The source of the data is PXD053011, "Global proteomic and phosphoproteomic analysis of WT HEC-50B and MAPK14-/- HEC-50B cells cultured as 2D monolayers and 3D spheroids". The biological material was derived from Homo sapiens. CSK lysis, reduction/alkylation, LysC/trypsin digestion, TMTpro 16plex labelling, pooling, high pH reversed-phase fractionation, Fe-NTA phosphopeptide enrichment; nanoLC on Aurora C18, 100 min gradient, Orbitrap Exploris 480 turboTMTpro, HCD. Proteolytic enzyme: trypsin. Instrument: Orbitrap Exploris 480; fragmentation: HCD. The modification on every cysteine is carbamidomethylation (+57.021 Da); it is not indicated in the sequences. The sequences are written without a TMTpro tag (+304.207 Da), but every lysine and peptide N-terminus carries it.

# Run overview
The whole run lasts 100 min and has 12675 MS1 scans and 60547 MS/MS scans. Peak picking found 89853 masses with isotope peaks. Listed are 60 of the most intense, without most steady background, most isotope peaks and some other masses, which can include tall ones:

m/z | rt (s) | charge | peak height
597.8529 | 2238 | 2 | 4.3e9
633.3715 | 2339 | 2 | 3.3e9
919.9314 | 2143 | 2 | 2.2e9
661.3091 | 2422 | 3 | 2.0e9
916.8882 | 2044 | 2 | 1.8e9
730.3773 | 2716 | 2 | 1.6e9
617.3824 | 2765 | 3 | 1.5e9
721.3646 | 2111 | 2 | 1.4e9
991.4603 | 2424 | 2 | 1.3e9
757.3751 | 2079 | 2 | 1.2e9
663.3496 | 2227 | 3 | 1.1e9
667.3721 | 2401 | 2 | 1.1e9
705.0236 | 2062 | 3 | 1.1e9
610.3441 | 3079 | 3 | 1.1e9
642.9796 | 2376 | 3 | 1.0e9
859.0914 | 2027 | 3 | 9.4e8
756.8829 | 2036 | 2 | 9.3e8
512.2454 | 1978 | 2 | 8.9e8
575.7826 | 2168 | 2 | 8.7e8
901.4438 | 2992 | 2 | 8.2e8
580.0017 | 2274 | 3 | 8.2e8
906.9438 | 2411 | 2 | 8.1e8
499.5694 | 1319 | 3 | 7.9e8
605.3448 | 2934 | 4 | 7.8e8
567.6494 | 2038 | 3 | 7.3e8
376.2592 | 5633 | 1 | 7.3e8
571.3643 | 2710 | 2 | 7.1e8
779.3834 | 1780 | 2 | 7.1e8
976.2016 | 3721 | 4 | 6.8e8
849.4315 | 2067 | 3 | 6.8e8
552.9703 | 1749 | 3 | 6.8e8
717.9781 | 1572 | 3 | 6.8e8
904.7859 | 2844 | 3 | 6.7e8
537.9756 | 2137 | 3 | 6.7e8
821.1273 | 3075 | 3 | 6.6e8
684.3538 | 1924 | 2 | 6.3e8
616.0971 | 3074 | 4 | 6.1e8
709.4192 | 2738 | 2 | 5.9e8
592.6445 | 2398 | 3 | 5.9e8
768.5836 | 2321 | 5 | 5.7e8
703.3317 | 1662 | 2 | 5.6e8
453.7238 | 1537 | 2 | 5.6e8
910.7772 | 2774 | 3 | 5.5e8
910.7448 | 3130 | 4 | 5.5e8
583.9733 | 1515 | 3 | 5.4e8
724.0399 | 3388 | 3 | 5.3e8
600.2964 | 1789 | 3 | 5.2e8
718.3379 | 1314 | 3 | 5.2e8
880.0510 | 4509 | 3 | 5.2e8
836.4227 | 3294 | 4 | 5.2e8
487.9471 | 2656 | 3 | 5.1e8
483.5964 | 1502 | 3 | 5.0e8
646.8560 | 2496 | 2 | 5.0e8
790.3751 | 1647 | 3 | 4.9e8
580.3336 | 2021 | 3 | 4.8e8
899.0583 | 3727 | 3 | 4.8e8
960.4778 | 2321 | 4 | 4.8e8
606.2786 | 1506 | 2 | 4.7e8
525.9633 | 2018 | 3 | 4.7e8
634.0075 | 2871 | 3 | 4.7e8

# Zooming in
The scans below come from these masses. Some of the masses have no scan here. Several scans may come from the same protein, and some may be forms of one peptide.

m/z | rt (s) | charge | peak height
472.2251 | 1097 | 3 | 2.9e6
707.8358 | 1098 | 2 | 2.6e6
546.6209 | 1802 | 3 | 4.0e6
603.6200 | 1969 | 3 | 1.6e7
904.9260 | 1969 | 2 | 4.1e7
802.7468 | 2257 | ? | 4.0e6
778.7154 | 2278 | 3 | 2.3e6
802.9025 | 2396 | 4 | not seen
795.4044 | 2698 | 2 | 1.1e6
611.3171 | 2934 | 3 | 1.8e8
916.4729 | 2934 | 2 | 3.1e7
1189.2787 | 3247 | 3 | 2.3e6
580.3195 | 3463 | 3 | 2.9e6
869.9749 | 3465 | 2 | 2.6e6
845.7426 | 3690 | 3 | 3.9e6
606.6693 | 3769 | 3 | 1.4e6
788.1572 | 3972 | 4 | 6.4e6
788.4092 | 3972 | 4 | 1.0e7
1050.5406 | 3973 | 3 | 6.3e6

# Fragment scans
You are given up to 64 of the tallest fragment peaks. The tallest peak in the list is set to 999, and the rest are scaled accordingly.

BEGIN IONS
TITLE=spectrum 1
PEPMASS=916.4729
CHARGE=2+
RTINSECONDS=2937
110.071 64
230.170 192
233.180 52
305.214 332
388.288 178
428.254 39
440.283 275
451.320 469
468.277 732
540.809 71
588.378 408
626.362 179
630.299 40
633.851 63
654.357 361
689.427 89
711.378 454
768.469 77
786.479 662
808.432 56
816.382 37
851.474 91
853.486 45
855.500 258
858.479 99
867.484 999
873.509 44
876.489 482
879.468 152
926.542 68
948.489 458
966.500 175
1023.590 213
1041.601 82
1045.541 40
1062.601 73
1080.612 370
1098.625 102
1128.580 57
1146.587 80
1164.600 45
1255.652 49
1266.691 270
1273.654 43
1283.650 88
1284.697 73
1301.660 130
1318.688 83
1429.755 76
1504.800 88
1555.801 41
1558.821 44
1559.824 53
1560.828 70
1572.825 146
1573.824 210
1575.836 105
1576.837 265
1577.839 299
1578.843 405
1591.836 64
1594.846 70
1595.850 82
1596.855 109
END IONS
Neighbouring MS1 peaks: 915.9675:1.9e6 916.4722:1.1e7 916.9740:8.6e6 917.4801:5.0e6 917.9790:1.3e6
Matches:
#1 YWGPAS[Phospho]PTHK (almost certain, 99%)
Peak annotations: y1+ = 451.320; y2+ = 588.378; y3+ = 689.427; y4+ = 786.479; b1+ = 468.277; b2+ = 654.357; b3+ = 711.378; b4+ = 808.432; b5+ = 879.468; y4-H2O+ = 768.469; y5-H3PO4+ = 855.500; y5-H3PO4++ = 428.254; y6-H3PO4+ = 926.542; y7-H3PO4+ = 1023.590; y8-H3PO4+ = 1080.612; y8-H3PO4++ = 540.809; y9-H3PO4+ = 1266.691; y9-H3PO4++ = 633.851; b6-H3PO4+ = 948.489; b7-H3PO4+ = 1045.541; b8-H3PO4+ = 1146.587; b9-H3PO4+ = 1283.650; a1+ = 440.283; a2+ = 626.362; a5+ = 851.474; precursor-H3PO4++ = 867.484; imm(H) = 110.071; whole tag = 305.214

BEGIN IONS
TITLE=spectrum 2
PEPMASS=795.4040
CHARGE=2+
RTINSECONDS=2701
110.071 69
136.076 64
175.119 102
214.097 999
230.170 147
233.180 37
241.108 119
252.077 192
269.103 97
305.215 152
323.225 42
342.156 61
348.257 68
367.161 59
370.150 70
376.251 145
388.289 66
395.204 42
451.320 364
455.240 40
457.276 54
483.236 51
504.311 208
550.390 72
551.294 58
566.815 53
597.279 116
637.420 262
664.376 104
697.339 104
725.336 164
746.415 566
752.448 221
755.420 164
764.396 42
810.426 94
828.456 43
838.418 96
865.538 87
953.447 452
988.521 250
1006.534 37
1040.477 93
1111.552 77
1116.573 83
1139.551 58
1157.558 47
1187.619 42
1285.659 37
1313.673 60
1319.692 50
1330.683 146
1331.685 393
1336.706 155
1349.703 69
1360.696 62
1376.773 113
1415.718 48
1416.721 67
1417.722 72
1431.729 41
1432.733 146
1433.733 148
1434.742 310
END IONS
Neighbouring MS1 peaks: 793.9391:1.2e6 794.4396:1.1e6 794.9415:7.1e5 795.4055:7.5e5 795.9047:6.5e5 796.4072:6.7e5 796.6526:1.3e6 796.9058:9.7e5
Matches:
#1 AQPS[Phospho]ASLGVGYR (about even, 50%)
#2 AQPSAS[Phospho]LGVGYR (about even, 45%)
Same sequence; the site is what is uncertain.
Peak annotations for the leading candidate: y1+ = 175.119; y3+ = 395.204; y5+ = 551.294; y6+ = 664.376; b1+ = 376.251; b2+ = 504.311; y10-H3PO4+ = 988.521; y11-H3PO4+ = 1116.573; b6-H3PO4+ = 828.456; a1+ = 348.257; precursor-H3PO4++ = 746.415; imm(Y) = 136.076; whole tag = 305.215

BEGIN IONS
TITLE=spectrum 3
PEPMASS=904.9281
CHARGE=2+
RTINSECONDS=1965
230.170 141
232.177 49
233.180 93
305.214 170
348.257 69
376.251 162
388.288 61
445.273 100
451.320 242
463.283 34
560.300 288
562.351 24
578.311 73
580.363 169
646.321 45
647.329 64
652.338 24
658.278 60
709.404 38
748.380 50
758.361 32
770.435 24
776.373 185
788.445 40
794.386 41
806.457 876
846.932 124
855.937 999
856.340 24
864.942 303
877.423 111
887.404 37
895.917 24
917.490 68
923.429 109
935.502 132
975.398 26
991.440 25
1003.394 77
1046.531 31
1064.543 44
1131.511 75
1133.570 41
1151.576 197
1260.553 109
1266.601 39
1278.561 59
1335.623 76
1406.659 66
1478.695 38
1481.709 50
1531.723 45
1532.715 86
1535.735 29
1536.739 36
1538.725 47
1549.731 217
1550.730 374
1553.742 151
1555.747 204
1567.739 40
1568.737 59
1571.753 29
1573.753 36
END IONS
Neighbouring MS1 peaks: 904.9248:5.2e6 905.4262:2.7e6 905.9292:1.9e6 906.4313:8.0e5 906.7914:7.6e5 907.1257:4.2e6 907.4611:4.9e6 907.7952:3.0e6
Matches:
#1 AS[Phospho]DSEEPEEK (highly likely, 90%)
#2 ASDS[Phospho]EEPEEK (less likely, 5%)
Same sequence; the site is what is uncertain.
Peak annotations for the leading candidate: y1+ = 451.320; y2+ = 580.363; y3+ = 709.404; y4+ = 806.457; y5+ = 935.502; y6+ = 1064.543; y7+ = 1151.576; y8+ = 1266.601; b1+ = 376.251; b3+ = 658.278; b6+ = 1003.394; y2-H2O+ = 562.351; y4-H2O+ = 788.445; y5-H2O+ = 917.490; y6-H2O+ = 1046.531; y7-H2O+ = 1133.570; y9-H3PO4+ = 1335.623; b2-H3PO4+ = 445.273; b3-H3PO4+ = 560.300; b4-H3PO4+ = 647.329; b5-H3PO4+ = 776.373; b5-H2O+ = 856.340; b8-H3PO4+ = 1131.511; b9-H3PO4+ = 1260.553; a1+ = 348.257; a6+ = 975.398; precursor-H3PO4++ = 855.937; precursor-H2O++ = 895.917; whole tag = 305.214

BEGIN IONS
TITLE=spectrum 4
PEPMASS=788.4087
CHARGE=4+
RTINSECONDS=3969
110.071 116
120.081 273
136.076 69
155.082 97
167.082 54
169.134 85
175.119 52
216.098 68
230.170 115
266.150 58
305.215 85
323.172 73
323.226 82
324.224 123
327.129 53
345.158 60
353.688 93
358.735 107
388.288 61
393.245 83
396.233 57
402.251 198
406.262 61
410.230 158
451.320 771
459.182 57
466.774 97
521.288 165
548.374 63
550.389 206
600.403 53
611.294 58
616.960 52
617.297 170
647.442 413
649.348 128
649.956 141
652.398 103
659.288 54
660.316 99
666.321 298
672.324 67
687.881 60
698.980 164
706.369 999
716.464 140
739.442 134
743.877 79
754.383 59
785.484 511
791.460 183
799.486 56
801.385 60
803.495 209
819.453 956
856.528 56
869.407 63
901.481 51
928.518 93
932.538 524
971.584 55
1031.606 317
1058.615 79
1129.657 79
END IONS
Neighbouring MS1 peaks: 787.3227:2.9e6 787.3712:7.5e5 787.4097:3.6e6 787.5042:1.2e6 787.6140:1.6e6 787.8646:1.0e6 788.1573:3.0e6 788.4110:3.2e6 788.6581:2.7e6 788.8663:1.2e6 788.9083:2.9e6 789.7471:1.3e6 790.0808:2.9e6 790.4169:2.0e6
Matches:
#1 TDQGILVTNQDACALASSVSS[Phospho]PVK with an M+1 precursor (almost certain, 99%)
Peak annotations: y1+ = 451.320; y2+ = 550.389; y3+ = 647.442; y3++ = 324.224; y5+ = 901.481; b1+ = 406.262; b2+ = 521.288; b3+ = 649.348; b4+ = 706.369; b5+ = 819.453; b6+ = 932.538; b7+ = 1031.606; y4-H3PO4+ = 716.464; y4-H3PO4++ = 358.735; y5-H3PO4+ = 803.495; y5-H3PO4++ = 402.251; a5+ = 791.460; TN internal = 216.098; CAL internal = 345.158; TNQD internal = 459.182; whole tag = 305.215

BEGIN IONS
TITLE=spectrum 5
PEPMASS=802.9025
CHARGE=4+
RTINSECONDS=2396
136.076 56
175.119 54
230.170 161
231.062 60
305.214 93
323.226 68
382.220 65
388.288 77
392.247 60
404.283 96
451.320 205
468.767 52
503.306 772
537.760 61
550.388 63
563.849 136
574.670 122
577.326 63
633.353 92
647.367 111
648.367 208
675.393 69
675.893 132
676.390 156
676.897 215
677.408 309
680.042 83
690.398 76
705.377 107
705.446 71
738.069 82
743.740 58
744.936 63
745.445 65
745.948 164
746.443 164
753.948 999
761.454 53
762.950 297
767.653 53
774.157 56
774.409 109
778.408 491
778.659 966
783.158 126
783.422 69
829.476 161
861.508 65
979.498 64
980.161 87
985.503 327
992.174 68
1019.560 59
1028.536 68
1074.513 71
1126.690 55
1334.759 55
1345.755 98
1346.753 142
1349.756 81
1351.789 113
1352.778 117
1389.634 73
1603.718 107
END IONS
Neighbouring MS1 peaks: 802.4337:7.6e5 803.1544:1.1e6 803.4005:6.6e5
Matches:
#1 SQGAGS[Phospho]GQDEADVDPQRPPRPEVK (highly likely, 90%)
Peak annotations: y1+ = 451.320; y2+ = 550.388; y7+ = 1126.690; y7++ = 563.849; y10+++ = 503.306; y12++ = 861.508; y12+++ = 574.670; b1+ = 392.247; b3+ = 577.326; b4+ = 648.367; y10-H2O++ = 745.445; y10-NH3++ = 745.948; b6-H3PO4+ = 774.409; b9-H3PO4+ = 1074.513; b14-H3PO4+ = 1603.718; precursor-H3PO4++++ = 778.408; PQR internal = 382.220; whole tag = 305.214; y10-NH3++ isotope = 746.443; precursor-H3PO4++++ isotope = 778.659

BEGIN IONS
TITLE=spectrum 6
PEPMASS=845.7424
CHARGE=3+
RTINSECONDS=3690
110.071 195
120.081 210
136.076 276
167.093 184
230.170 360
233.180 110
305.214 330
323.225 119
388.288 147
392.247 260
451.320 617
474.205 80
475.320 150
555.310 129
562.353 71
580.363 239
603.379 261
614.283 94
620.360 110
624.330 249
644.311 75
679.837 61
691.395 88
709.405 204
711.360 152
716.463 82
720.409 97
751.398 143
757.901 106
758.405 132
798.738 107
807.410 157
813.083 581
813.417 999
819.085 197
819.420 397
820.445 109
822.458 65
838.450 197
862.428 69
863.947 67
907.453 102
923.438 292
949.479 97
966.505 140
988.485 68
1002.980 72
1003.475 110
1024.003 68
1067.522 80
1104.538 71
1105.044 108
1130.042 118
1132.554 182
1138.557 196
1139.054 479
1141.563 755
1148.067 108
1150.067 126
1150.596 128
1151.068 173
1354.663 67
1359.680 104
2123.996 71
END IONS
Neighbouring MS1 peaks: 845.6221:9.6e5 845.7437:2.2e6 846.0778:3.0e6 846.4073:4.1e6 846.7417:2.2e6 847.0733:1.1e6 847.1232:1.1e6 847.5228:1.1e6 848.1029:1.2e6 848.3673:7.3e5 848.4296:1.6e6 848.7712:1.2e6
Matches:
#1 AGAIGCGGFAAFSAAIDY[Phospho]YLR (less likely, 30%)
#2 AGAIGCGGFAAFSAAIDYY[Phospho]LR (less likely, 30%)
Same sequence; the site is what is uncertain.
Peak annotations for the leading candidate: precursor-H3PO4+++ = 813.083; imm(F) = 120.081; imm(Y) = 136.076; whole tag = 305.214; precursor-H3PO4+++ isotope = 813.417

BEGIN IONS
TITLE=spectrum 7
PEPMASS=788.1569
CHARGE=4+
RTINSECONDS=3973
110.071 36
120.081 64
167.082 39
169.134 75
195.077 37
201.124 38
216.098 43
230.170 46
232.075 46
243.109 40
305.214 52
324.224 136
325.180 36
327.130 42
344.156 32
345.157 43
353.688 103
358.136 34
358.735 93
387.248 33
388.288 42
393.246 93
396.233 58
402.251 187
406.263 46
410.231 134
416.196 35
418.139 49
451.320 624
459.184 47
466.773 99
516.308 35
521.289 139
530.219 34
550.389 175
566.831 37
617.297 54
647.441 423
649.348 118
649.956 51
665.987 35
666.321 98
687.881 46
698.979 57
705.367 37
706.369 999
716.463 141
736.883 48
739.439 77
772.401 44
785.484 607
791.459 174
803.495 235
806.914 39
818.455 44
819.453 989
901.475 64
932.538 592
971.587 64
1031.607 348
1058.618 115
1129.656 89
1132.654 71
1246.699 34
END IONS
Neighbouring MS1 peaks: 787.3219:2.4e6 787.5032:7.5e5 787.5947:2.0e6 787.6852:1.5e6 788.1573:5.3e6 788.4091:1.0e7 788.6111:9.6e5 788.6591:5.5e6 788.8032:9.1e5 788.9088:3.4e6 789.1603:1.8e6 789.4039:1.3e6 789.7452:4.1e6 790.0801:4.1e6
Matches:
#1 TDQGILVTNQDACALASSVSS[Phospho]PVK (almost certain, 99%)
Peak annotations: y1+ = 451.320; y2+ = 550.389; y3+ = 647.441; y3++ = 324.224; y5+ = 901.475; b1+ = 406.263; b2+ = 521.289; b3+ = 649.348; b4+ = 706.369; b5+ = 819.453; b6+ = 932.538; b7+ = 1031.607; b8+ = 1132.654; b9+ = 1246.699; y4-H3PO4+ = 716.463; y4-H3PO4++ = 358.735; y5-H3PO4+ = 803.495; y5-H3PO4++ = 402.251; a5+ = 791.459; VT internal = 201.124; TN internal = 216.098; AC internal = 232.075; NQ internal = 243.109; TNQ internal = 344.156; CAL internal = 345.157; NQD internal = 358.136; ACAL internal = 416.196; DACA internal = 418.139; TNQD internal = 459.184; whole tag = 305.214

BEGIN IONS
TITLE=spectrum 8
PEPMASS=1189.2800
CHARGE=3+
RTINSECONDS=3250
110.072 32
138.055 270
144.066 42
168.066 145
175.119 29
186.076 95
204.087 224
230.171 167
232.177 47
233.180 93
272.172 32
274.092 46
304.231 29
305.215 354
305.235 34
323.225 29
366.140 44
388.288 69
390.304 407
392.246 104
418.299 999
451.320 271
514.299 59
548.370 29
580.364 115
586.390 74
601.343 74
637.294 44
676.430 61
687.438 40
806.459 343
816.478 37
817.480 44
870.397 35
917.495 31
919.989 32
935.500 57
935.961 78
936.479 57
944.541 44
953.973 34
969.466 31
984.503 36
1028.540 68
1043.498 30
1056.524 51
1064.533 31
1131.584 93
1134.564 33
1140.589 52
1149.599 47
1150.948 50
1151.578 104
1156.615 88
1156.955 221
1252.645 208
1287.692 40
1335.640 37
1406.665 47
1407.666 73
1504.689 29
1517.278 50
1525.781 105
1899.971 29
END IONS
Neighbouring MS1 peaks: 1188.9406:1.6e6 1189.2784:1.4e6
Matches:
#1 IPATEQTNQVIEKAS[Phospho]DSEEPEEK with an M+1 precursor (highly likely, 95%)
Peak annotations: y1+ = 451.320; y2+ = 580.364; y4+ = 806.459; y5+ = 935.500; y7+ = 1151.578; b1+ = 418.299; b3+ = 586.390; b4+ = 687.438; b5+ = 816.478; b6+ = 944.541; b9+ = 1287.692; y5-H2O+ = 917.495; y10-H3PO4+ = 1406.665; y11-H3PO4++ = 919.989; y12-H3PO4++ = 984.503; a1+ = 390.304; whole tag = 305.215; b5+ isotope = 817.480; y10-H3PO4+ isotope = 1407.666

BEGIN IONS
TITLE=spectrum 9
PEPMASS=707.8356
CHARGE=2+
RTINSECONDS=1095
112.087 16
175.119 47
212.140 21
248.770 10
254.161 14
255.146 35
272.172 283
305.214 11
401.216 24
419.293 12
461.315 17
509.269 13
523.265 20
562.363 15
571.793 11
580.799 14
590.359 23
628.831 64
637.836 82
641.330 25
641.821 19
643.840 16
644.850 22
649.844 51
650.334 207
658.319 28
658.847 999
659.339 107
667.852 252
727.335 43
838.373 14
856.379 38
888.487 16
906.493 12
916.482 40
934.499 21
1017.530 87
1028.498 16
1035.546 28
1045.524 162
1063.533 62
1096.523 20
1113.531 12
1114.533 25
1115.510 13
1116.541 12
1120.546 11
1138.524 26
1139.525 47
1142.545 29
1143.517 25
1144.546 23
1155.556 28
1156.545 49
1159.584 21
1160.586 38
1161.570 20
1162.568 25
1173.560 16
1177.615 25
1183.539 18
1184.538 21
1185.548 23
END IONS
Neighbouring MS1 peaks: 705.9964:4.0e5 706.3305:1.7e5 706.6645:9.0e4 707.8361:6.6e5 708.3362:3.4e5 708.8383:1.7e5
Matches:
#1 RES[Phospho]QEEPR (almost certain, 99%)
Peak annotations: y1+ = 175.119; y2+ = 272.172; y3+ = 401.216; y5+ = 658.319; b1+ = 461.315; b2+ = 590.359; y2-H2O+ = 254.161; y2-NH3+ = 255.146; y6-H3PO4+ = 727.335; y7-H3PO4+ = 856.379; b5-H3PO4+ = 916.482; b6-H3PO4+ = 1045.524; b6-H3PO4++ = 523.265; b7-H3PO4++ = 571.793; a2+ = 562.363; precursor-H3PO4++ = 658.847; imm(R-NH3) = 112.087; whole tag = 305.214

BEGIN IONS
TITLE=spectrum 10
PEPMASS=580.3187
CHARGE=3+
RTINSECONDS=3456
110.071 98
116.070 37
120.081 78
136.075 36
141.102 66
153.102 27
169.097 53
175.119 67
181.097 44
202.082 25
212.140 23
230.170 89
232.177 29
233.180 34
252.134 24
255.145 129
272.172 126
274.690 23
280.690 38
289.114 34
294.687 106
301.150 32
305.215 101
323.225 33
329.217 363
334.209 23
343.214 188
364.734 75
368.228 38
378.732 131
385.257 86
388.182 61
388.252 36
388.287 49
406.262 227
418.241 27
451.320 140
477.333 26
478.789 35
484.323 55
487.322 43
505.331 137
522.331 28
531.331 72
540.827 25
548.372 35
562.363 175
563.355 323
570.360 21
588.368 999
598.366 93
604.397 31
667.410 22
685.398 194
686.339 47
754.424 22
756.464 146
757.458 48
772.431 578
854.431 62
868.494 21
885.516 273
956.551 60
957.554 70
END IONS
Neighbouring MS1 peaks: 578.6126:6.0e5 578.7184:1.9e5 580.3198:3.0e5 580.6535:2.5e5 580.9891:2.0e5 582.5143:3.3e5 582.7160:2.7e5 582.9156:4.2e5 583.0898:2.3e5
Matches:
#1 TVT[Phospho]PALSSNVLPR (almost certain, 99%)
Peak annotations: y1+ = 175.119; y2+ = 272.172; y3+ = 385.257; y4+ = 484.323; y5+ = 598.366; y6+ = 685.398; y7+ = 772.431; y8+ = 885.516; y9+ = 956.551; b1+ = 406.262; b2+ = 505.331; b3+ = 686.339; b5+ = 854.431; y2-NH3+ = 255.145; y3-NH3+ = 368.228; y7-H2O+ = 754.424; y8-NH3+ = 868.494; b2-H2O+ = 487.322; b3-H3PO4+ = 588.368; b5-H3PO4+ = 756.464; a2+ = 477.333; PA-CO internal = 141.102; PA internal = 169.097; SN internal = 202.082; SSN internal = 289.114; SNV internal = 301.150; SSNV internal = 388.182; whole tag = 305.215; y9+ isotope = 957.554

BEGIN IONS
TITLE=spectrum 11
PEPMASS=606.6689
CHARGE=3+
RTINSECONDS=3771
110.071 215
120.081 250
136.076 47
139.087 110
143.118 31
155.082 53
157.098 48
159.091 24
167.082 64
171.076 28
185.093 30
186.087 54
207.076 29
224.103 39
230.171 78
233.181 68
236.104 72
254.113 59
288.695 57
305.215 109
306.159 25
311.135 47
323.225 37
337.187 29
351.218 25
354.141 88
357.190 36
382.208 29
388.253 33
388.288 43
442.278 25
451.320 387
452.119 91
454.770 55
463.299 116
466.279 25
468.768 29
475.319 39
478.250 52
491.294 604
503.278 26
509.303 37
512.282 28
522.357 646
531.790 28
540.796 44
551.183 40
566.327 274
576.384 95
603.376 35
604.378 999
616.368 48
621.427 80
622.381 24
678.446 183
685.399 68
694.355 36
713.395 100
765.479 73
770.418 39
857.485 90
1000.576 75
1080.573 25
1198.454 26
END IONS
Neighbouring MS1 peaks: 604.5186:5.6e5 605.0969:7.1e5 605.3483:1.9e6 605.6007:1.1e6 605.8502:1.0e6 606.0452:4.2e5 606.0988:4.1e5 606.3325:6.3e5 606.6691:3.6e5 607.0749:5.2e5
Matches:
#1 WLPSS[Phospho]PSGVAK with an M+1 precursor (highly likely, 90%)
#2 WLPS[Phospho]SPSGVAK with an M+1 precursor (less likely, 5%)
Same sequence; the site is what is uncertain.
Peak annotations for the leading candidate: y1+ = 451.320; y2+ = 522.357; y3+ = 621.427; y4+ = 678.446; y5+ = 765.479; b1+ = 491.294; b2+ = 604.378; y7-H3PO4++ = 466.279; b5-H3PO4+ = 857.485; a1+ = 463.299; a2+ = 576.384; GV internal = 157.098; PS-H2O internal = 167.082; PS internal = 185.093; imm(W) = 159.091; whole tag = 305.215

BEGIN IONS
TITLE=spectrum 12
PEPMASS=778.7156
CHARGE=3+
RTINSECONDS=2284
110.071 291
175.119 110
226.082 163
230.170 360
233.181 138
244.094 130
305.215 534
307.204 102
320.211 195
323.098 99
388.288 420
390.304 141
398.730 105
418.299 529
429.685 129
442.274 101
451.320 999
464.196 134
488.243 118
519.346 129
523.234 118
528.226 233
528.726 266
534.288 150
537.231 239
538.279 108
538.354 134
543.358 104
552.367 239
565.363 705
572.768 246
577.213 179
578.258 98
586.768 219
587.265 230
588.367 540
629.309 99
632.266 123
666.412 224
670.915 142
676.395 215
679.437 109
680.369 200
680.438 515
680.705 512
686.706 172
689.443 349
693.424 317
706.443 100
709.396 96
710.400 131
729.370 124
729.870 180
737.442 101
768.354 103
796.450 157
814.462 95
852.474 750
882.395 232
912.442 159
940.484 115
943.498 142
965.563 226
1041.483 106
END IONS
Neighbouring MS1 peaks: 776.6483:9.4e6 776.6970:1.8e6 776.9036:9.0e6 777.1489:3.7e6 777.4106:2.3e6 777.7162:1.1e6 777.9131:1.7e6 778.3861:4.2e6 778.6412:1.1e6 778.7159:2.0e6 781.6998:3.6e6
Matches:
#1 ITS[Phospho]PEENENNQQNK with an M+1 precursor (highly likely, 95%)
Peak annotations: y1+ = 451.320; y2+ = 565.363; y3+ = 693.424; b1+ = 418.299; b2+ = 519.346; b5+ = 912.442; b6+ = 1041.483; y3-NH3+ = 676.395; b3-H3PO4+ = 588.367; b5-H3PO4+ = 814.462; b6-H3PO4+ = 943.498; a1+ = 390.304; whole tag = 305.215

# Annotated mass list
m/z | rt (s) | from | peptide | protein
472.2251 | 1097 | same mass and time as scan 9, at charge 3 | RES[Phospho]QEEPR | EPS8L2
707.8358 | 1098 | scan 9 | RES[Phospho]QEEPR | EPS8L2
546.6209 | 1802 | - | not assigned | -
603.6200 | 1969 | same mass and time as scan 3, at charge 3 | AS[Phospho]DSEEPEEK (site uncertain) | LNPK
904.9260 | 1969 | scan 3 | AS[Phospho]DSEEPEEK (site uncertain) | LNPK
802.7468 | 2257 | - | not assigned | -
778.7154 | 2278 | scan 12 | ITS[Phospho]PEENENNQQNK with an M+1 precursor | DCDC2
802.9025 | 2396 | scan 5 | SQGAGS[Phospho]GQDEADVDPQRPPRPEVK | DCDC2
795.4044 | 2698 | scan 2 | AQPS[Phospho]ASLGVGYR (site uncertain) | RBM14
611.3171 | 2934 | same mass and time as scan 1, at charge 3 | YWGPAS[Phospho]PTHK | EPS8L2
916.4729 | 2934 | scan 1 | YWGPAS[Phospho]PTHK | EPS8L2
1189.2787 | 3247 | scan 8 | IPATEQTNQVIEKAS[Phospho]DSEEPEEK with an M+1 precursor | LNPK
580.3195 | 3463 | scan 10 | TVT[Phospho]PALSSNVLPR | LNPK
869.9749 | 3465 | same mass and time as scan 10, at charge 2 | TVT[Phospho]PALSSNVLPR | LNPK
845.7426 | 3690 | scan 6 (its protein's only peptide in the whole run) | AGAIGCGGFAAFSAAIDY[Phospho]YLR (only a guess) | TIMM22, if the peptide is right (rests on one peptide)
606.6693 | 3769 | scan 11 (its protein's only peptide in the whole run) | WLPSS[Phospho]PSGVAK with an M+1 precursor (site uncertain) | MGA (rests on one peptide)
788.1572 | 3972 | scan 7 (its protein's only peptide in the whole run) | TDQGILVTNQDACALASSVSS[Phospho]PVK | MGA (rests on one peptide)
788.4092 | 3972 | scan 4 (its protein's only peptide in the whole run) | TDQGILVTNQDACALASSVSS[Phospho]PVK with an M+1 precursor | MGA (rests on one peptide)
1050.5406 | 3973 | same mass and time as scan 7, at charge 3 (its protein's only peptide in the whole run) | TDQGILVTNQDACALASSVSS[Phospho]PVK | MGA (rests on one peptide)

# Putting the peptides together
- Scans 1 and 9: 2 peptides of Epidermal growth factor receptor kinase substrate 8-like protein 2 (EPS8L2, Q9H6S3). These scans cover residues 238-245 and 565-574 of its 715 residues.
- Scans 3, 8 and 10: 3 peptides of Endoplasmic reticulum junction formation protein lunapark (LNPK, Q9C0E8). These scans cover residues 211-223 and 370-392 of its 428 residues.
- Scans 4, 7 and 11: 2 peptides of MAX gene-associated protein (MGA, Q8IWI9). These scans cover residues 36-59 and 445-455 of its 3065 residues.
- Scans 5 and 12: 2 peptides of Doublecortin domain-containing protein 2 (DCDC2, Q9UHG0). These scans cover residues 433-470 of its 476 residues.